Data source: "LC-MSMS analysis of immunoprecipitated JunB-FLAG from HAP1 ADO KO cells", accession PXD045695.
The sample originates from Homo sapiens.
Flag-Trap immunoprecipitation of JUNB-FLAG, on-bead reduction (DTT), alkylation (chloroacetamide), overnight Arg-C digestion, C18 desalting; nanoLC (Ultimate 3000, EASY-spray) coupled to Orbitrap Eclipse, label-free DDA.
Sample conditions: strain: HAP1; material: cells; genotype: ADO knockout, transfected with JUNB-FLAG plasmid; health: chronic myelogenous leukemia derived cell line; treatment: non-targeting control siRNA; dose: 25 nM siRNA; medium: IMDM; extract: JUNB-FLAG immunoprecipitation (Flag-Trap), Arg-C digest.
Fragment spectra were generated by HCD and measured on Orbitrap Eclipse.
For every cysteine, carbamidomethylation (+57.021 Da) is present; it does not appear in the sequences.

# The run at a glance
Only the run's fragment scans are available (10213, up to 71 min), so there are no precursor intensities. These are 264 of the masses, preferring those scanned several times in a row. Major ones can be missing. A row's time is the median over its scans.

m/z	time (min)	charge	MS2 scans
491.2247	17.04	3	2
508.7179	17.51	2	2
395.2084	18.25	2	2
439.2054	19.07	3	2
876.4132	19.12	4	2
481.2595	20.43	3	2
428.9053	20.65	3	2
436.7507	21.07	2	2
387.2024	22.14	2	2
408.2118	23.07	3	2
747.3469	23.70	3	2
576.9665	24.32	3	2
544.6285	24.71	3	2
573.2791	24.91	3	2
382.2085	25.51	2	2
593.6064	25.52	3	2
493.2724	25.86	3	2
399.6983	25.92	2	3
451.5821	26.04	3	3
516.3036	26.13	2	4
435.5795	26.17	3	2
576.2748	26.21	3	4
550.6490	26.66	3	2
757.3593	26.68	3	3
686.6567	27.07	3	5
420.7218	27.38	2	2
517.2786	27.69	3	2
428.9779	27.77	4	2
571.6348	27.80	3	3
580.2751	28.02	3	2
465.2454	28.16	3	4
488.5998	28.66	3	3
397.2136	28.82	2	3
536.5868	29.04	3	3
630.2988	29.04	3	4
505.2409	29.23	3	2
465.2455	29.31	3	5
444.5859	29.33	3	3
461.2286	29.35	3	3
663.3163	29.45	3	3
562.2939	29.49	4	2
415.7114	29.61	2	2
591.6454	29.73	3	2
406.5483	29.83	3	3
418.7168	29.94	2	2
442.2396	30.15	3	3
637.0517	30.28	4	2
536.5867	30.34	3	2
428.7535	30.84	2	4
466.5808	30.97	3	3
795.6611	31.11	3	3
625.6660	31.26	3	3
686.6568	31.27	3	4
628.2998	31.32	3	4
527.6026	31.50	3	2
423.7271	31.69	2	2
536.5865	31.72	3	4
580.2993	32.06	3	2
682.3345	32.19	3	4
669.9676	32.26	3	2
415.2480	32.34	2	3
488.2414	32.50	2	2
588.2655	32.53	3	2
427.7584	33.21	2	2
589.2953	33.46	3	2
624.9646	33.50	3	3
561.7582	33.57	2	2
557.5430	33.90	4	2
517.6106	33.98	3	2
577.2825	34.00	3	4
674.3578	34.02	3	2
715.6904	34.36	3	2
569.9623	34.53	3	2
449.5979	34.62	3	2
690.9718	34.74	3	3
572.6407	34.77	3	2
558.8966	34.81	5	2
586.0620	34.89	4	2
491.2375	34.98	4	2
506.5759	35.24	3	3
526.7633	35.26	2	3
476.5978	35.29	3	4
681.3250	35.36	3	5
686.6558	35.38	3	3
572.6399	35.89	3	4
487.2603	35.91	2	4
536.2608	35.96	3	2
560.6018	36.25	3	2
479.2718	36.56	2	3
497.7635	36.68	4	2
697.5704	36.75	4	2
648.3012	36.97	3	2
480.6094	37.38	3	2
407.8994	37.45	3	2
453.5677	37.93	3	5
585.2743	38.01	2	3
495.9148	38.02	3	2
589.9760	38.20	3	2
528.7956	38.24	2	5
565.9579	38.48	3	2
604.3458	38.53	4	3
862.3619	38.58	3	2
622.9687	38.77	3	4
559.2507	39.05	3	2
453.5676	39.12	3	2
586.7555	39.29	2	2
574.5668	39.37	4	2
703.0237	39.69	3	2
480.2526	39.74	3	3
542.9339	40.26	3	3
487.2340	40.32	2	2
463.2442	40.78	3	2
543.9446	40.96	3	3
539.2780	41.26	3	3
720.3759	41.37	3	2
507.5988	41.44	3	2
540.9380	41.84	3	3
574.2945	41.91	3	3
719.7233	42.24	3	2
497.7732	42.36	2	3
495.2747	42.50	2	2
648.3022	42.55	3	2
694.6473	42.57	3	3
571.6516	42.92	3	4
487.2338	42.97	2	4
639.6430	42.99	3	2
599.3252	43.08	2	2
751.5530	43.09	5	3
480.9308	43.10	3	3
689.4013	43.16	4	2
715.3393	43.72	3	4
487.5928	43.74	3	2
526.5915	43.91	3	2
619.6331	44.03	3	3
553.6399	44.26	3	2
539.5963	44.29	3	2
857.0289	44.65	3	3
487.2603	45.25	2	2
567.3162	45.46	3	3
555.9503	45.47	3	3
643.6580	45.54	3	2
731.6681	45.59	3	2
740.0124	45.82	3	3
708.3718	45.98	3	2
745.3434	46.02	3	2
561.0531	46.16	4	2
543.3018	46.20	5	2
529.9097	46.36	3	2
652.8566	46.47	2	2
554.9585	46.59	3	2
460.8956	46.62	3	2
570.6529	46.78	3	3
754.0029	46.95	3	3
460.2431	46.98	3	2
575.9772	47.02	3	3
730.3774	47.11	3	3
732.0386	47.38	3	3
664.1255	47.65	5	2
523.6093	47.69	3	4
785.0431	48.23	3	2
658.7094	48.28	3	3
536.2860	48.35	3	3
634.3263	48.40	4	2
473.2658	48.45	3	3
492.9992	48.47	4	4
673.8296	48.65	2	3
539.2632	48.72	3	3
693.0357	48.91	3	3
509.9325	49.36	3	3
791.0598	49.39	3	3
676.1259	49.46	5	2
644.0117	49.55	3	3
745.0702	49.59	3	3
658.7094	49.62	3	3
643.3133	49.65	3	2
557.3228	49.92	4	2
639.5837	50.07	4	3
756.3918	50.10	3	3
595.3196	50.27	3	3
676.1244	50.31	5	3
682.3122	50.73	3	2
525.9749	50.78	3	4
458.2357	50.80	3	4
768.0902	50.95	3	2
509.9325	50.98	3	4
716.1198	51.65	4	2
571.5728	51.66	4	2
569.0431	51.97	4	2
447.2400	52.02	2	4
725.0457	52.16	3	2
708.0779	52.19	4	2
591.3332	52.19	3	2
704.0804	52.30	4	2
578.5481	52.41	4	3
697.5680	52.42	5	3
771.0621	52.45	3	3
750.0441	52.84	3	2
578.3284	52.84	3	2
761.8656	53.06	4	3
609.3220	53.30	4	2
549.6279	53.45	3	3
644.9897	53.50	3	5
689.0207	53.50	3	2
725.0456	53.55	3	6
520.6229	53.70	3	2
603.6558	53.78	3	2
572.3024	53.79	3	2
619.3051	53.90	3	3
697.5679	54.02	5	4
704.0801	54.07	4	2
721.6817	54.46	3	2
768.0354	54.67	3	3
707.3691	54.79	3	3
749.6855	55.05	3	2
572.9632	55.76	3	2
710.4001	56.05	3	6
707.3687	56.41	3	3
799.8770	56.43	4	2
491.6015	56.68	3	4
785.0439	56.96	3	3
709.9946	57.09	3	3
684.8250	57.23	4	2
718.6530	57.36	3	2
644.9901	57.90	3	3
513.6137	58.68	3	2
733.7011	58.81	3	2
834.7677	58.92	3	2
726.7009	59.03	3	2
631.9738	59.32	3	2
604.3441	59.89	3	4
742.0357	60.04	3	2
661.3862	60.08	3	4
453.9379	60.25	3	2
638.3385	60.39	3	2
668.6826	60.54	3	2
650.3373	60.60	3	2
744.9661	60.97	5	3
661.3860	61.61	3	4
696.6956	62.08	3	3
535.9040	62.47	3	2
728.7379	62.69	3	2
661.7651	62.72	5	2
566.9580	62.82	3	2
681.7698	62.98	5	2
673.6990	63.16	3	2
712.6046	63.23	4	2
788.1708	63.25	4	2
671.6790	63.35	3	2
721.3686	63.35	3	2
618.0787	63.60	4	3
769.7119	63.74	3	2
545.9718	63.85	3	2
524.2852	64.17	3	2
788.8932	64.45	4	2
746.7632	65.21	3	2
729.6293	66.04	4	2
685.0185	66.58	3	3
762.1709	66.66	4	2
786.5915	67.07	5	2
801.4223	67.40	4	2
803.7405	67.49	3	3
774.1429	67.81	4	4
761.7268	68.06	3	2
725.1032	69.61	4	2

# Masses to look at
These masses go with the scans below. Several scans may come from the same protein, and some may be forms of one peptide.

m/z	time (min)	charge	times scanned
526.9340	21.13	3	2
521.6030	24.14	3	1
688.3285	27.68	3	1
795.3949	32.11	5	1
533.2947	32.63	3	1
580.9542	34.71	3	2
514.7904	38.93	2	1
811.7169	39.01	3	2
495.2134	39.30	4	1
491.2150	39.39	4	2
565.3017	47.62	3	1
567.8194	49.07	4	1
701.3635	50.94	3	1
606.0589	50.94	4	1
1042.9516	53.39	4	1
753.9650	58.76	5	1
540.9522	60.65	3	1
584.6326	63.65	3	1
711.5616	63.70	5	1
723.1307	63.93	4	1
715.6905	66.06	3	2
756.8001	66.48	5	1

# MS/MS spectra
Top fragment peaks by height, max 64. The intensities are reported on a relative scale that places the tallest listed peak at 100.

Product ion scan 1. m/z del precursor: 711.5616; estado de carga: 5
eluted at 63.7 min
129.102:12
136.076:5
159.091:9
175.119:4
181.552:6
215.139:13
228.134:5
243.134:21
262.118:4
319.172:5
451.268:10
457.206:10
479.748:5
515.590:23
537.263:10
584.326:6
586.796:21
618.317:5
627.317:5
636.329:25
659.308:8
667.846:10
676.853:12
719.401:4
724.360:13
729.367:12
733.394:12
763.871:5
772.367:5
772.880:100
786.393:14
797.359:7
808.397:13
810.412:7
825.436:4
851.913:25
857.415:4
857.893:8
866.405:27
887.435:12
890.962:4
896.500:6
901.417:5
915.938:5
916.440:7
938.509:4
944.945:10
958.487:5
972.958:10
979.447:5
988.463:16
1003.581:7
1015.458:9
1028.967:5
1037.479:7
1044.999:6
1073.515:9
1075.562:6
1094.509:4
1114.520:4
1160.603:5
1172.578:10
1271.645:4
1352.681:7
ID: LNNDPGWKNLTVILSDASAPGEGEHKIMDYIR
Est. probability: 0.99
Close rivals: -
Protein: 5'-3' exoribonuclease 2 (XRN2, Q9H0D6)
Peak labels: y1 (175.119) | y3 (451.268) | y6 (810.412) | y7 (938.509) | y8 (1075.562) | y12 2+ (724.360) | y13 2+ (772.880) | y13 3+ (515.590) | y14 2+ (808.397) | y15 2+ (851.913) | y16 2+ (887.435) | y17 2+ (944.945) | y18 2+ (988.463) | y18 3+ (659.308) | y19 2+ (1044.999) | b2 (228.134) | b4 (457.206) | b7 (797.359) | b11 2+ (627.317) | b12 (1352.681) | b12 2+ (676.853) | b13 2+ (733.394) | b16 2+ (890.962) | y13-H2O 2+ (763.871) | y18-H2O 2+ (979.447) | b11-H2O 2+ (618.317) | b12-H2O 2+ (667.846) | internal LT (215.139) | Imm-Y (136.076) | Imm-W (159.091)
Likely co-fragmented peptide: LEVSDDLENVCNWVVDTCLHKGSR, charge 4, m/z 712.09; its peaks: b2 (243.134) | y3 (319.172) | y5 (584.326) | b7 (772.367) | b8 (901.417) | y8 (958.487) | b9 (1015.458) | y9 (1073.515) | b10 (1114.520) | y10 (1172.578) | y11 (1271.645)

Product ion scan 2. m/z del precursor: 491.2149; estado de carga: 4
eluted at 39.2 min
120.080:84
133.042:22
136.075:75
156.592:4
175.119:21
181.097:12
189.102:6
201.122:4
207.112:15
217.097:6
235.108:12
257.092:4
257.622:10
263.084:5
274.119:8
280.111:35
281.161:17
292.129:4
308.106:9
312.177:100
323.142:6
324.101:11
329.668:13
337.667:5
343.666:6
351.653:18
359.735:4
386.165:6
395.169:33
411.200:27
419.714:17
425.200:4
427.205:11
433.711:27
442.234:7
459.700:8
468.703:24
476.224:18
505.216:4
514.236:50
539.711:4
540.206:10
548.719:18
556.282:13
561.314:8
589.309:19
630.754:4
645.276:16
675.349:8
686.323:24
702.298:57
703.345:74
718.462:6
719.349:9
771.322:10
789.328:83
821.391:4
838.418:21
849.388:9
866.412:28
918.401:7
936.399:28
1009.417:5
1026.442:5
ID: FGRDLNYCFSGMSDHR
Est. probability: 0.99
Close rivals: -
Protein: Heterogeneous nuclear ribonucleoprotein H (HNRNPH1, P31943) (or a close relative)
Peak labels: y1 (175.119) | y2 (312.177) | y2 2+ (156.592) | y3 (427.205) | y4 (514.236) | y4 2+ (257.622) | y5 (645.276) | y5 2+ (323.142) | y6 (702.298) | y6 2+ (351.653) | y7 (789.328) | y7 2+ (395.169) | y8 (936.399) | y8 2+ (468.703) | y9 2+ (548.719) | b4 (476.224) | b5 (589.309) | b6 (703.345) | b7 (866.412) | b7 2+ (433.711) | b8 (1026.442) | y7-H2O (771.322) | y7-H2O 2+ (386.165) | y8-H2O 2+ (459.700) | y9-H2O 2+ (539.711) | y9-NH3 2+ (540.206) | b6-NH3 (686.323) | b6-NH3 2+ (343.666) | b7-NH3 (849.388) | b7-NH3 2+ (425.200) | b8-NH3 (1009.417) | b8-NH3 2+ (505.216) | a5 (561.314) | a7 (838.418) | internal FS-CO (207.112) | internal FS-H2O (217.097) | internal FS (235.108) | internal FSG-H2O (274.119) | internal CF-CO (280.111) | internal FSG (292.129) | internal CF (308.106) | internal YC (324.101) | Imm-F (120.080) | Imm-C(cam) (133.042) | Imm-Y (136.075)

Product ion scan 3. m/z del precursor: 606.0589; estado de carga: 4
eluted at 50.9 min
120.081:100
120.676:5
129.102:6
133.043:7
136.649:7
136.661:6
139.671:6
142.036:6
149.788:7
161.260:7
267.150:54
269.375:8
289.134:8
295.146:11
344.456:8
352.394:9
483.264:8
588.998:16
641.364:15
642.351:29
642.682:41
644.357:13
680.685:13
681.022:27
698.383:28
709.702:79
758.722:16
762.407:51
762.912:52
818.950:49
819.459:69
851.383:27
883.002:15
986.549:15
ID: FFSDCKIQNGAQGIRFIYTR
Est. probability: 0.90
Close rivals: -
Protein: Heterogeneous nuclear ribonucleoprotein H (HNRNPH1, P31943)
Peak labels: y11 2+ (641.364) | y12 2+ (698.383) | y13 2+ (762.407) | y14 2+ (818.950) | y15 2+ (883.002) | y15 3+ (588.998) | y16 3+ (642.351) | y17 3+ (680.685) | y18 3+ (709.702) | y19 3+ (758.722) | b2 (295.146) | a2 (267.150) | internal CK (289.134) | Imm-F (120.081) | Imm-C(cam) (133.043) | y16 3+ iso1 (642.682) | y17 3+ iso1 (681.022) | y13 2+ iso1 (762.912)

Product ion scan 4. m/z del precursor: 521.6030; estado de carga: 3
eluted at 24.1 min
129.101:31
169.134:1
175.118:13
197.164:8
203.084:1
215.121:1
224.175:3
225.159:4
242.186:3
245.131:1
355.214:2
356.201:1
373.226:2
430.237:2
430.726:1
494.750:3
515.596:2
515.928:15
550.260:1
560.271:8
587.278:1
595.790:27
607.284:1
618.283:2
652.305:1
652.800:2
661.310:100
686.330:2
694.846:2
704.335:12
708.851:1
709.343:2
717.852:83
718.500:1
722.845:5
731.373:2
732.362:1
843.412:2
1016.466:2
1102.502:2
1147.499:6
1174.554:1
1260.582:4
ID: KLMAMQRPGPYDR
Est. probability: 0.99
Close rivals: -
Protein: Heterogeneous nuclear ribonucleoprotein H (HNRNPH1, P31943) (or a close relative)
Peak labels: y1 (175.118) | y4 (550.260) | y5 (607.284) | y6 (704.335) | y7 2+ (430.726) | y8 2+ (494.750) | y9 2+ (560.271) | y10 2+ (595.790) | y11 2+ (661.310) | y12 2+ (717.852) | b2 (242.186) | b3 (373.226) | b7 2+ (430.237) | b12 2+ (694.846) | y7-NH3 (843.412) | y9-NH3 (1102.502) | y10-NH3 2+ (587.278) | y11-H2O 2+ (652.305) | y11-NH3 2+ (652.800) | y12-H2O 2+ (708.851) | y12-NH3 2+ (709.343) | b2-H2O (224.175) | b2-NH3 (225.159) | b3-H2O (355.214) | b3-NH3 (356.201) | b6-NH3 (686.330) | p-H2O 3+ (515.596) | p-NH3 3+ (515.928) | internal MA (203.084) | internal LM (245.131)

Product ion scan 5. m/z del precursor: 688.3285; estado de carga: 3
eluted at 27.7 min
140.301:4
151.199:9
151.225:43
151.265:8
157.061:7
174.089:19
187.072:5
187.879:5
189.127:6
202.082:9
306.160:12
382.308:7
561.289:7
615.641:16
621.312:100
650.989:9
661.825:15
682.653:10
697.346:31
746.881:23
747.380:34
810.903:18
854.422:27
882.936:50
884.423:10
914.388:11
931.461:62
ID: NSPGSQVASNPRQAAYEMR
Est. probability: 0.99
Close rivals: -
Protein: 5'-3' exoribonuclease 2 (XRN2, Q9H0D6)
Peak labels: y2 (306.160) | y9 2+ (561.289) | y11 2+ (661.825) | y12 2+ (697.346) | y13 2+ (746.881) | y14 2+ (810.903) | y15 2+ (854.422) | y16 2+ (882.936) | y17 2+ (931.461) | y17 3+ (621.312) | b2 (202.082) | a2 (174.089) | p-NH3 3+ (682.653) | y13 2+ iso1 (747.380)

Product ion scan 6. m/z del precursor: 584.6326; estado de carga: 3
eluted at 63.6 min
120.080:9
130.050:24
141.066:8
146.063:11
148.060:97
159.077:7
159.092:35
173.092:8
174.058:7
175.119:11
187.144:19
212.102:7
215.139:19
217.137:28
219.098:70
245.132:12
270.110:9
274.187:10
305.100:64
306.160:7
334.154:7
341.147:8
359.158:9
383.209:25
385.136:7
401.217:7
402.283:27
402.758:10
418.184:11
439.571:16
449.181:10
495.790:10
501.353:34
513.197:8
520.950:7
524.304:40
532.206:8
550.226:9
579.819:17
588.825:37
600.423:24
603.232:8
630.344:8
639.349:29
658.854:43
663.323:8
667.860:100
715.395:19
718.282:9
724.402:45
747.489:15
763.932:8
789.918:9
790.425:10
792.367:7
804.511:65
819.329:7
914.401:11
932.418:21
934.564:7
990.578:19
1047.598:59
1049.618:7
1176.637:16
ID: (+42.01)-MMLGTEGGEGFVVKVR
Est. probability: 0.99
Close rivals: -
Protein: Heterogeneous nuclear ribonucleoprotein H (HNRNPH1, P31943)
Peak labels: y1 (175.119) | y2 (274.187) | y3 (402.283) | y4 (501.353) | y5 (600.423) | y6 (747.489) | y7 (804.511) | y7 2+ (402.758) | y9 (990.578) | y9 2+ (495.790) | y10 (1047.598) | y10 2+ (524.304) | y11 (1176.637) | y11 2+ (588.825) | y12 2+ (639.349) | y13 2+ (667.860) | y14 2+ (724.402) | y15 2+ (789.918) | b1 (174.058) | b2 (305.100) | b3 (418.184) | b8 (819.329) | y11-H2O 2+ (579.819) | y12-H2O 2+ (630.344) | y13-H2O 2+ (658.854) | y14-H2O 2+ (715.395) | a1 (146.063) | internal GT-H2O (141.066) | internal GT (159.077) | internal ML-CO (217.137) | internal ML (245.132) | Imm-F (120.080) | y15 2+ iso1 (790.425)

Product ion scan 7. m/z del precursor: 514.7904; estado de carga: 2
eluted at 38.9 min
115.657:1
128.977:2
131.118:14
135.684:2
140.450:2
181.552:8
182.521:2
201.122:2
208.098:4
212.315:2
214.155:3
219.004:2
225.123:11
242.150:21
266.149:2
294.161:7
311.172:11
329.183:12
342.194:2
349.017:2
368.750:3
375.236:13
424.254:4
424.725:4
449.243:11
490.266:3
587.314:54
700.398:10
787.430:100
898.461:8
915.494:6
ID: IQSLPDLSR
Est. probability: 0.99
Close rivals: -
Protein: Regulation of nuclear pre-mRNA domain-containing protein 1A (RPRD1A, Q96P16)
Peak labels: y3 (375.236) | y4 (490.266) | y5 (587.314) | y5 2+ (294.161) | y6 (700.398) | y7 (787.430) | y8 (915.494) | b2 (242.150) | b3 (329.183) | y6-NH3 2+ (342.194) | y8-NH3 (898.461) | y8-H2O 2+ (449.243) | b2-NH3 (225.123) | b3-H2O (311.172) | b4-H2O (424.254) | a2 (214.155) | internal SL (201.122)

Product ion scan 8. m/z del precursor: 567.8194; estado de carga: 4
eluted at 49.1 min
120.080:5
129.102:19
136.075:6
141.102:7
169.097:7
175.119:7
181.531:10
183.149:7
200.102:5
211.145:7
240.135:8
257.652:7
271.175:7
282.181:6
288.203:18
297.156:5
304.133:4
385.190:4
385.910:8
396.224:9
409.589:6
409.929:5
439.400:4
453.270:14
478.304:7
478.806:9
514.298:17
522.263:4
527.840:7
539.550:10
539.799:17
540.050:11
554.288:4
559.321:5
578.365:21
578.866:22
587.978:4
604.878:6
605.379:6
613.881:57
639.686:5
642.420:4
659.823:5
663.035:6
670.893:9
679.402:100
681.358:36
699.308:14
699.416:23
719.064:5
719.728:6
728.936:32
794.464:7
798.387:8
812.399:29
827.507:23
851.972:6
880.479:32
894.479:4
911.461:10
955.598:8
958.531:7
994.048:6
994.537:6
ID: LPAAGVGDMVMATVKKGKPELR
Est. probability: 0.99
Close rivals: -
Protein: Large ribosomal subunit protein uL14 (RPL23, P62829)
Peak labels: y1 (175.119) | y2 (288.203) | y4 (514.298) | y4 2+ (257.652) | y6 (699.416) | y7 (827.507) | y8 (955.598) | y8 2+ (478.304) | y9 2+ (527.840) | y10 2+ (578.365) | y10 3+ (385.910) | y11 2+ (613.881) | y11 3+ (409.589) | y12 2+ (679.402) | y12 3+ (453.270) | y13 2+ (728.936) | y14 2+ (794.464) | y15 2+ (851.972) | y16 2+ (880.479) | y18 2+ (958.531) | y19 2+ (994.048) | y19 3+ (663.035) | y21 3+ (719.064) | y21 4+ (539.550) | b2 (211.145) | b3 (282.181) | b8 (681.358) | b9 (812.399) | b10 (911.461) | y2-NH3 (271.175) | y11-H2O 2+ (604.878) | y11-NH3 2+ (605.379) | y12-NH3 2+ (670.893) | a2 (183.149) | internal PA-CO (141.102) | internal PA (169.097) | internal AAG (200.102) | internal PAA (240.135) | internal PAAG (297.156) | internal MAT (304.133) | internal PAAGV (396.224) | y21 4+ iso1 (539.799) | y21 4+ iso2 (540.050) | y10 2+ iso1 (578.866)

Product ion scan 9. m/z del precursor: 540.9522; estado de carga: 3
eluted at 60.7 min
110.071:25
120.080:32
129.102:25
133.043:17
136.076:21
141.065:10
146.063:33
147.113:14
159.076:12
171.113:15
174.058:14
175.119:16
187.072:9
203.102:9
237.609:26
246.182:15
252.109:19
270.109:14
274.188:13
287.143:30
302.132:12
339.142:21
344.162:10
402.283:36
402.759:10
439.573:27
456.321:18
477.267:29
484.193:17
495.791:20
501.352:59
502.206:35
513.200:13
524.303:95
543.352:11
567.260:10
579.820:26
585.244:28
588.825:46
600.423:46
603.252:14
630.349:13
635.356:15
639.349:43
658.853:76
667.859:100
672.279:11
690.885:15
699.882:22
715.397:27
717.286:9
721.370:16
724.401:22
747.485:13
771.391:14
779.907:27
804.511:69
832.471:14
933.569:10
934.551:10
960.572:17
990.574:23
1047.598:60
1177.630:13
Compared with scan 6, this peptide measures about 131.04 Da lighter. The peaks in common include scan 6's y9, y9 2+, y10, y10 2+, y11 2+, y12 2+, y13 2+ and y14 2+. Shifted by that mass: that scan's b3 to 287.143 (b2 here).
ID: (+42.01)-MLGTEGGEGFVVKVR
Est. probability: 0.99
Close rivals: -
Protein: Heterogeneous nuclear ribonucleoprotein H (HNRNPH1, P31943)
Peak labels: y1 (175.119) | y2 (274.188) | y3 (402.283) | y4 (501.352) | y5 (600.423) | y6 (747.485) | y7 (804.511) | y7 2+ (402.759) | y9 (990.574) | y9 2+ (495.791) | y10 (1047.598) | y10 2+ (524.303) | y11 2+ (588.825) | y12 2+ (639.349) | y13 2+ (667.859) | y14 2+ (724.401) | b1 (174.058) | b2 (287.143) | b3 (344.162) | y11-H2O 2+ (579.820) | y13-H2O 2+ (658.853) | y14-H2O 2+ (715.397) | a1 (146.063) | internal GT-H2O (141.065) | internal GT (159.076) | internal LG (171.113) | internal EG (187.072) | Imm-F (120.080)

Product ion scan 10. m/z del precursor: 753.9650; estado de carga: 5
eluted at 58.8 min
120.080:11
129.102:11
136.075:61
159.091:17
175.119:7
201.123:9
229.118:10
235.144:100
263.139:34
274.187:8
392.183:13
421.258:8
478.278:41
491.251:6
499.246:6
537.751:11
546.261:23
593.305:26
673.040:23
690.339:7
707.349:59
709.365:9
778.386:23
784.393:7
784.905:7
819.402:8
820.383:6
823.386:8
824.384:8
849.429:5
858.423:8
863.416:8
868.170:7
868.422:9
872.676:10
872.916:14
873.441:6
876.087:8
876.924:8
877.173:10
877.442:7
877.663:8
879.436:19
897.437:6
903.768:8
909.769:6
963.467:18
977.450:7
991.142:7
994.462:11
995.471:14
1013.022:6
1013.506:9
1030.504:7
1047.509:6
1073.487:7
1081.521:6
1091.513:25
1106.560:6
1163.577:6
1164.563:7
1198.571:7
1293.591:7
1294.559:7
ID: YVEVFKSNNVEMDWVLKHTGPNSPDTANDGFVR
Est. probability: 0.99
Close rivals: -
Protein: Heterogeneous nuclear ribonucleoprotein H (HNRNPH1, P31943)
Peak labels: y1 (175.119) | y2 (274.187) | y3 (421.258) | y4 (478.278) | y5 (593.305) | y6 (707.349) | y7 (778.386) | y8 (879.436) | y9 (994.462) | y10 (1091.513) | y10 2+ (546.261) | y18 2+ (963.467) | y19 2+ (1013.022) | y21 2+ (1163.577) | y23 2+ (1293.591) | b2 (263.139) | b3 (392.183) | b4 (491.251) | b9 (1081.521) | b22 3+ (863.416) | y10-H2O (1073.487) | y10-NH3 2+ (537.751) | a2 (235.144) | internal VE-CO (201.123) | internal VE (229.118) | Imm-F (120.080) | Imm-Y (136.075) | Imm-W (159.091) | y9 iso1 (995.471)

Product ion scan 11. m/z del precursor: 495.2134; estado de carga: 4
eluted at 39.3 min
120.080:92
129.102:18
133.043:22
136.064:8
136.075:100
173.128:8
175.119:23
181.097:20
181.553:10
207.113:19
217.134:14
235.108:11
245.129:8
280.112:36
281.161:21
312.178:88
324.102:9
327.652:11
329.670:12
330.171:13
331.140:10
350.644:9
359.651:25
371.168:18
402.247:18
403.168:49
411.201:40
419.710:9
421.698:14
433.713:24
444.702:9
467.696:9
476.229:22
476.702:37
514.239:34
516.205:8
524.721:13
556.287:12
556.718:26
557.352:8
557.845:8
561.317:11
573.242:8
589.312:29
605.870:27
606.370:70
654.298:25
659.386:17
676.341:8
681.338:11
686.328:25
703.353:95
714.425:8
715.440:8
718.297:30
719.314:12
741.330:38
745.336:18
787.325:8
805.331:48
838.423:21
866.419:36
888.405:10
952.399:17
Relative to scan 2, the neutral mass is about 15.99 Da heavier. Recurring here: scan 2's b4, b5, b6, b7, b7 2+, y1, y2 and y4. Shifted by that mass, divided by the ion's charge: that scan's y5 2+ to 331.140, y6 to 718.297, y6 2+ to 359.651, y7 to 805.331, y7 2+ to 403.168.
ID: FGRDLNYCFSGM(+15.99)SDHR
Est. probability: 0.99
Close rivals: -
Protein: Heterogeneous nuclear ribonucleoprotein H (HNRNPH1, P31943) (or a close relative)
Peak labels: y1 (175.119) | y2 (312.178) | y4 (514.239) | y5 2+ (331.140) | y6 (718.297) | y6 2+ (359.651) | y7 (805.331) | y7 2+ (403.168) | y8 (952.399) | y8 2+ (476.702) | y9 2+ (556.718) | b4 (476.229) | b5 (589.312) | b6 (703.353) | b7 (866.419) | b7 2+ (433.713) | y6-CH4SO (654.298) | y6-CH4SO 2+ (327.652) | y6-H2O 2+ (350.644) | y7-CH4SO (741.330) | y7-H2O (787.325) | y7-CH4SO 2+ (371.168) | y8-CH4SO (888.405) | y8-CH4SO 2+ (444.702) | y8-H2O 2+ (467.696) | y9-CH4SO 2+ (524.721) | b6-NH3 (686.328) | a5 (561.317) | a7 (838.423) | internal FS-CO (207.113) | internal FS (235.108) | internal YC (324.102) | Imm-F (120.080) | Imm-C(cam) (133.043) | Imm-Y (136.075)

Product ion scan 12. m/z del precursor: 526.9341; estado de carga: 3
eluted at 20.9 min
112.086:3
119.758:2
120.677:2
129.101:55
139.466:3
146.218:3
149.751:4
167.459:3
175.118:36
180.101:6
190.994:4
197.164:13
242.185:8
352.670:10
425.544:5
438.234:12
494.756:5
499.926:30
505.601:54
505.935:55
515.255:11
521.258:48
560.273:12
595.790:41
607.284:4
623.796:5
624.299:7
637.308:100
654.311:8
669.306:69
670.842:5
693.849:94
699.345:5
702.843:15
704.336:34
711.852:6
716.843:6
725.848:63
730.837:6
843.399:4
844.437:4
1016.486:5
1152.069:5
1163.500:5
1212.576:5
Relative to scan 4, the neutral mass is about 15.99 Da heavier. Shared peaks include that scan's b2, y1, y5, y6, y8 2+, y9 2+ and y10 2+. Shifted by that mass, divided by the ion's charge: that scan's b7 2+ to 438.234, b12 2+ to 702.843, y11 2+ to 669.306, y12 2+ to 725.848.
ID: KLM(+15.99)AMQRPGPYDR
Est. probability: 0.99
Close rivals: -
Protein: Heterogeneous nuclear ribonucleoprotein H (HNRNPH1, P31943) (or a close relative)
Peak labels: y1 (175.118) | y5 (607.284) | y6 (704.336) | y6 2+ (352.670) | y8 2+ (494.756) | y9 2+ (560.273) | y10 2+ (595.790) | y11 2+ (669.306) | y12 2+ (725.848) | b2 (242.185) | b7 2+ (438.234) | b12 2+ (702.843) | y7-NH3 (843.399) | y11-CH4SO 2+ (637.308) | y12-CH4SO 2+ (693.849) | y12-H2O 2+ (716.843) | p-CH4SO 3+ (505.601) | p-NH3 3+ (521.258) | Imm-R-NH3 (112.086) | p-CH4SO 3+ iso1 (505.935)

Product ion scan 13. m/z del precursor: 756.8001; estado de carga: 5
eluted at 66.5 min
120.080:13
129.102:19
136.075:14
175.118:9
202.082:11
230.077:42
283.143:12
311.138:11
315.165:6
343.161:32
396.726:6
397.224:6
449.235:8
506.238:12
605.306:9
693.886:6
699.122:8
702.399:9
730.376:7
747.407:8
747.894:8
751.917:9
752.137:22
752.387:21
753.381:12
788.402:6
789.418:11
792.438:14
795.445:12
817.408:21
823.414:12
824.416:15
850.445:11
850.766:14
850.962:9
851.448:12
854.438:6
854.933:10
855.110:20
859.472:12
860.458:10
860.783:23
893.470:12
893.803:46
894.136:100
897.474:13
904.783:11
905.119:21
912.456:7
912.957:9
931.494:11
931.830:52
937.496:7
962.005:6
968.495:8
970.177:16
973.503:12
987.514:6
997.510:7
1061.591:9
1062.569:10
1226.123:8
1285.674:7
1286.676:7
ID: (+42.01)-SAFSEAALEKKLSELSNSQQSVQTLSLWLIHHR
Est. probability: 0.30
Close rivals: SAFSEAALEK(+42.01)KLSELSNSQQSVQTLSLWLIHHR - 0.15; SAFSEAALEKK(+42.01)LSELSNSQQSVQTLSLWLIHHR - 0.15
Same sequence; the site is what is uncertain.
Protein: Regulation of nuclear pre-mRNA domain-containing protein 1A (RPRD1A, Q96P16), if the peptide is right
Peak labels, assuming the first: y1 (175.118) | y3 (449.235) | y8 (1061.591) | y11 2+ (702.399) | y12 2+ (751.917) | y13 2+ (795.445) | y14 2+ (859.472) | y11-NH3 2+ (693.886) | y14-NH3 2+ (850.962) | p-NH3 5+ (753.381) | Imm-F (120.080)

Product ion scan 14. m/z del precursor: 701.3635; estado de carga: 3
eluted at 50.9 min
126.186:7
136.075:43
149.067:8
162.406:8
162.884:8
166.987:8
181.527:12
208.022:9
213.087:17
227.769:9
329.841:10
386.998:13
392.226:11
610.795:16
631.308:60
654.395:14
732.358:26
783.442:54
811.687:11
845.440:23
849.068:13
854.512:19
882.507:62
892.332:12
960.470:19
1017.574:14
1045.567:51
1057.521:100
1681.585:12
ID: LRAALEEVYPDLTPEETR
Est. probability: 0.90
Close rivals: -
Protein: 5'-3' exoribonuclease 2 (XRN2, Q9H0D6)
Peak labels: y5 (631.308) | y6 (732.358) | y7 (845.440) | y8 (960.470) | y9 (1057.521) | y10 2+ (610.795) | b6 (654.395) | b7 (783.442) | b7 2+ (392.226) | b8 (882.507) | b9 (1045.567) | a8 (854.512) | a9 (1017.574) | internal PD (213.087) | Imm-Y (136.075)

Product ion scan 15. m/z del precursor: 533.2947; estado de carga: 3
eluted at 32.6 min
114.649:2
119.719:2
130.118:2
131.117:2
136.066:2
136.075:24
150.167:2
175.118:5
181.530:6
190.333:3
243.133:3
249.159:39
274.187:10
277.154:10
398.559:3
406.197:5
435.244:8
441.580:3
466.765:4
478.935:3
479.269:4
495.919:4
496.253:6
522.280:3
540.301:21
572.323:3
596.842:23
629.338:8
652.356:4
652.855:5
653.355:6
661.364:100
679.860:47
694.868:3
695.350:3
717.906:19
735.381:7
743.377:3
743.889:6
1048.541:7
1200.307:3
ID: YIEIFKSSRAEVR
Est. probability: 0.99
Close rivals: -
Protein: Heterogeneous nuclear ribonucleoprotein H (HNRNPH1, P31943) (or a close relative)
Peak labels: y1 (175.118) | y2 (274.187) | y8 2+ (466.765) | y9 2+ (540.301) | y10 2+ (596.842) | y11 2+ (661.364) | y12 2+ (717.906) | b2 (277.154) | b3 (406.197) | y11-H2O 2+ (652.356) | y11-NH3 2+ (652.855) | a2 (249.159) | internal IE (243.133) | Imm-Y (136.075) | y11-NH3 2+ iso1 (653.355)

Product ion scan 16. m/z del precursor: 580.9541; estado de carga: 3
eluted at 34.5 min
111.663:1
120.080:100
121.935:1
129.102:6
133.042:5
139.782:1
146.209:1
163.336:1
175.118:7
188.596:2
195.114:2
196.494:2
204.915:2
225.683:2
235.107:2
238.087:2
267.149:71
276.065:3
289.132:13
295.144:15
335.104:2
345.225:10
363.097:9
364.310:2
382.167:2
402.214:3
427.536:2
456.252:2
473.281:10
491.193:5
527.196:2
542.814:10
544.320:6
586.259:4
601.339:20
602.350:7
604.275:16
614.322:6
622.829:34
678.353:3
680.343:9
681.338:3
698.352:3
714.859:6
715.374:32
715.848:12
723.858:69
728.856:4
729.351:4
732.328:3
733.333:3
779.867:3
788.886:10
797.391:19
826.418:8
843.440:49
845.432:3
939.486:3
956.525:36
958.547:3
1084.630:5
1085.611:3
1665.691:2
ID: FFSDCKIQNGAQGIR
Est. probability: 0.99
Close rivals: -
Protein: Heterogeneous nuclear ribonucleoprotein H (HNRNPH1, P31943)
Peak labels: y1 (175.118) | y3 (345.225) | y4 (473.281) | y5 (544.320) | y6 (601.339) | y8 (843.440) | y9 (956.525) | y10 (1084.630) | y10 2+ (542.814) | y11 2+ (622.829) | y12 2+ (680.343) | y13 2+ (723.858) | y14 2+ (797.391) | b2 (295.144) | y4-NH3 (456.252) | y7-NH3 (698.352) | y8-NH3 (826.418) | y11-NH3 2+ (614.322) | y13-H2O 2+ (714.859) | y14-NH3 2+ (788.886) | a2 (267.149) | internal FS (235.107) | internal DC (276.065) | internal CK (289.132) | internal SDC (363.097) | internal CKI (402.214) | internal SDCK (491.193) | Imm-F (120.080) | Imm-C(cam) (133.042)

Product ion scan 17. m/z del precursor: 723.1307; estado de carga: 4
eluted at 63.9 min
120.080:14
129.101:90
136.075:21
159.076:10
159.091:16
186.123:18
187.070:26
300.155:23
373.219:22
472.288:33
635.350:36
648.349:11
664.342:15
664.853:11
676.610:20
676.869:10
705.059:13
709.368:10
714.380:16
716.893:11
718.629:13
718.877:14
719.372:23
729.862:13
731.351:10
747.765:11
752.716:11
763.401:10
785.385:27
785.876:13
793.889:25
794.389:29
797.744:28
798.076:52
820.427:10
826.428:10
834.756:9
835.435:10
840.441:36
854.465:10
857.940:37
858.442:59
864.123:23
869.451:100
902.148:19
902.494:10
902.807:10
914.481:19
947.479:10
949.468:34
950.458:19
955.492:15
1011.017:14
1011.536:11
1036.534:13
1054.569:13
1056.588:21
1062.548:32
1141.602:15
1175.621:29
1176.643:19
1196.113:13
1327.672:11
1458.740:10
ID: GEIAKSYAELIKQMWSGKFSYVTPR
Est. probability: 0.99
Close rivals: -
Protein: Ubiquitin carboxyl-terminal hydrolase 15 (USP15, Q9Y4E8)
Peak labels: y3 (373.219) | y4 (472.288) | y5 (635.350) | y7 (869.451) | y9 (1054.569) | y10 (1141.602) | y11 (1327.672) | y11 2+ (664.342) | y12 2+ (729.862) | y13 2+ (793.889) | y14 2+ (857.940) | y15 2+ (914.481) | y18 3+ (714.380) | y20 2+ (1196.113) | y20 3+ (797.744) | y21 3+ (840.441) | y22 3+ (864.123) | y23 4+ (676.610) | b2 (187.070) | b3 (300.155) | b8 (820.427) | b9 (949.468) | b10 (1062.548) | b11 (1175.621) | b18 2+ (1011.017) | y13-NH3 2+ (785.385) | a2 (159.076) | p-H2O 4+ (718.629) | p-NH3 4+ (718.877) | internal GK (186.123) | Imm-F (120.080) | Imm-Y (136.075) | Imm-W (159.091) | y13 2+ iso1 (794.389) | y20 3+ iso1 (798.076) | y14 2+ iso1 (858.442)

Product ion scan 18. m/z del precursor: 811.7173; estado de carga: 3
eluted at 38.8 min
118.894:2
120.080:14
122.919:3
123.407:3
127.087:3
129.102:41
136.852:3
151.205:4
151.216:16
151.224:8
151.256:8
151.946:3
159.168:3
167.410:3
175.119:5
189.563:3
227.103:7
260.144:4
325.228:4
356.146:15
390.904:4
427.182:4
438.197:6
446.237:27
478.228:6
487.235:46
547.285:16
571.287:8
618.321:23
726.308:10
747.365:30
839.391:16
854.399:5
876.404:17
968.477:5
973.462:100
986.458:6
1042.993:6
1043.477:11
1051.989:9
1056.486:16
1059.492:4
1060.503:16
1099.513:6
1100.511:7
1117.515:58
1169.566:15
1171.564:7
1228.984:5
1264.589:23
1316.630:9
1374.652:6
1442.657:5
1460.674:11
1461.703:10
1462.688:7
ID: no confident match

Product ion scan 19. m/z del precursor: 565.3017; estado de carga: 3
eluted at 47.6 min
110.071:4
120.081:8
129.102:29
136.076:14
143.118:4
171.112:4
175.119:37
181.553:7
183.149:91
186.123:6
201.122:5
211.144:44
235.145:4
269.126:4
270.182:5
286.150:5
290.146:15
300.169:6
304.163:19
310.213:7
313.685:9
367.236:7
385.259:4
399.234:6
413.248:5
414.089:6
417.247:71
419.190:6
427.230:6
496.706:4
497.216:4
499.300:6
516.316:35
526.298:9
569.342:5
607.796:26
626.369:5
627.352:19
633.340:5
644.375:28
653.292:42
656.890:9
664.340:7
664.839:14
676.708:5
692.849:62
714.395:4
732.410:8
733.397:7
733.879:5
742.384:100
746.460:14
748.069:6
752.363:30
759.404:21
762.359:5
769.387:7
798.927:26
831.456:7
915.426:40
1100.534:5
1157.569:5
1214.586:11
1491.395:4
ID: PIVGLGGGKYVSFEDR
Est. probability: 0.99
Close rivals: -
Protein: Four and a half LIM domains protein 3 (FHL3, Q13643)
Peak labels: y1 (175.119) | y2 (290.146) | y3 (419.190) | y5 (653.292) | y6 (752.363) | y7 (915.426) | y9 (1100.534) | y10 (1157.569) | y11 (1214.586) | y11 2+ (607.796) | y12 2+ (664.340) | y13 2+ (692.849) | y14 2+ (742.384) | y15 2+ (798.927) | b2 (211.144) | b3 (310.213) | b4 (367.236) | y14-NH3 2+ (733.879) | a2 (183.149) | internal GL-CO (143.118) | internal GL (171.112) | internal GK (186.123) | internal IVG (270.182) | internal GGGK (300.169) | Imm-F (120.081) | Imm-Y (136.076)

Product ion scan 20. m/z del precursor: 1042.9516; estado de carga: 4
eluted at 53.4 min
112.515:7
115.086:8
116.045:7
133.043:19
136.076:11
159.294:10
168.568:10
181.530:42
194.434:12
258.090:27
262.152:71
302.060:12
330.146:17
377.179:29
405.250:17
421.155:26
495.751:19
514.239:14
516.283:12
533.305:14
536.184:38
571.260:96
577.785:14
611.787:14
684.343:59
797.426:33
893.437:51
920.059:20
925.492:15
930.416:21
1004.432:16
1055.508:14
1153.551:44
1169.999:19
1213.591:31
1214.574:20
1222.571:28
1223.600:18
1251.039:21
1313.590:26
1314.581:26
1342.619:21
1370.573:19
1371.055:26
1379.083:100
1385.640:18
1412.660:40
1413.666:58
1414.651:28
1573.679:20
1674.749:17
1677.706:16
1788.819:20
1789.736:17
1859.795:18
ID: KYIQTDSGPYCVPCYDNTFANTCAECQQLIGHDSR
Est. probability: 0.99
Close rivals: -
Protein: Four and a half LIM domains protein 3 (FHL3, Q13643)
Peak labels: y2 (262.152) | y3 (377.179) | y4 (514.239) | y5 (571.260) | y6 (684.343) | y7 (797.426) | y8 (925.492) | y10 (1213.591) | y11 (1342.619) | y12 (1413.666) | y13 (1573.679) | y14 (1674.749) | y16 (1859.795) | y16 2+ (930.416) | y23 2+ (1379.083) | b3 (405.250) | b4 (533.305) | b8 (893.437) | b9 2+ (495.751) | b10 (1153.551) | b11 (1313.590) | b12 (1412.660) | y23-NH3 2+ (1370.573) | b4-NH3 (516.283) | b28-H2O 2+ (1677.706) | internal PC (258.090) | internal PYC (421.155) | internal PCYD (536.184) | Imm-C(cam) (133.043) | Imm-Y (136.076)

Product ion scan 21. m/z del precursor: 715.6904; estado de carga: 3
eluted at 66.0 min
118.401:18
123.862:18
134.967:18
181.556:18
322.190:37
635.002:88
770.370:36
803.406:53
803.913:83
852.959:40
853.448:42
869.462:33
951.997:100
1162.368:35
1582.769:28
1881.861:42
ID: (+42.01)-AEPTVCSFLTKVLCAHGGR
Est. probability: 0.60
Close rivals: -
Protein: Zinc finger CCCH-type antiviral protein 1-like (ZC3HAV1L, Q96H79), if the peptide is right
Peak labels: y7 (770.370) | y14 2+ (803.406) | y17 2+ (951.997) | y14 2+ iso1 (803.913)

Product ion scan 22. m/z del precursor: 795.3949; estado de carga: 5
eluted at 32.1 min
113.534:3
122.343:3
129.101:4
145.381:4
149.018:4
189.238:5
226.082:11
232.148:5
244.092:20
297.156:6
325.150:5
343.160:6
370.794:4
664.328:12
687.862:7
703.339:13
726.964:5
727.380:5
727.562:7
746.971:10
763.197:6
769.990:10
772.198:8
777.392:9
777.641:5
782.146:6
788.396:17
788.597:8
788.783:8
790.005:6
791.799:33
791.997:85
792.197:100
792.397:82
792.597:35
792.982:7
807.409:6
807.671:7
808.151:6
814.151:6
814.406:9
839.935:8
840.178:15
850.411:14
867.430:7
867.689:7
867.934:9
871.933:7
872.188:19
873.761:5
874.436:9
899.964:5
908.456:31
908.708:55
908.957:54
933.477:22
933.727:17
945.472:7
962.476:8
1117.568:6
ID: unassigned

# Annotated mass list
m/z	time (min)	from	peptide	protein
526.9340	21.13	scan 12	KLM(+15.99)AMQRPGPYDR	HNRNPH1 (or a close relative)
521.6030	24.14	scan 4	KLMAMQRPGPYDR	HNRNPH1 (or a close relative)
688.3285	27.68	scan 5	NSPGSQVASNPRQAAYEMR	XRN2
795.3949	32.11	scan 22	no label	-
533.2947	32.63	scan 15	YIEIFKSSRAEVR	HNRNPH1 (or a close relative)
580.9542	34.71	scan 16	FFSDCKIQNGAQGIR	HNRNPH1
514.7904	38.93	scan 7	IQSLPDLSR	RPRD1A
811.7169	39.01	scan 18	no label	-
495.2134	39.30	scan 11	FGRDLNYCFSGM(+15.99)SDHR	HNRNPH1 (or a close relative)
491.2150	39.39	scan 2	FGRDLNYCFSGMSDHR	HNRNPH1 (or a close relative)
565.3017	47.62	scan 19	PIVGLGGGKYVSFEDR	FHL3
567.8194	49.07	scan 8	LPAAGVGDMVMATVKKGKPELR	RPL23
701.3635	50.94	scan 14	LRAALEEVYPDLTPEETR	XRN2
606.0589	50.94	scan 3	FFSDCKIQNGAQGIRFIYTR	HNRNPH1
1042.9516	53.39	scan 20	KYIQTDSGPYCVPCYDNTFANTCAECQQLIGHDSR	FHL3
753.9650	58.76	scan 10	YVEVFKSNNVEMDWVLKHTGPNSPDTANDGFVR	HNRNPH1
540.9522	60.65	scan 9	(+42.01)-MLGTEGGEGFVVKVR	HNRNPH1
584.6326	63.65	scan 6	(+42.01)-MMLGTEGGEGFVVKVR	HNRNPH1
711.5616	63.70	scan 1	LNNDPGWKNLTVILSDASAPGEGEHKIMDYIR	XRN2
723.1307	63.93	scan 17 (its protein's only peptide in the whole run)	GEIAKSYAELIKQMWSGKFSYVTPR	USP15 (rests on one peptide)
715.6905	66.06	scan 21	(+42.01)-AEPTVCSFLTKVLCAHGGR (uncertain)	ZC3HAV1L, if the peptide is right
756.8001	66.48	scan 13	(+42.01)-SAFSEAALEKKLSELSNSQQSVQTLSLWLIHHR (only a guess)	RPRD1A, if the peptide is right

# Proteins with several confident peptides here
- Scans 1, 5 and 14: 3 peptides of 5'-3' exoribonuclease 2 (XRN2, Q9H0D6). These scans cover residues 182-213, 447-465 and 658-675 of its 950 residues.
- Scans 2, 3, 4, 6, 9, 10, 11, 12, 15 and 16: 8 peptides of Heterogeneous nuclear ribonucleoprotein H (HNRNPH1, P31943). These scans cover residues 1-16, 30-49, 82-114, 180-192, 200-212 and 260-275 of its 449 residues. 3 of the peptides could also come from a close relative.
- Scans 19 and 20: 2 peptides of Four and a half LIM domains protein 3 (FHL3, Q13643). These scans cover residues 18-52 and 227-242 of its 280 residues.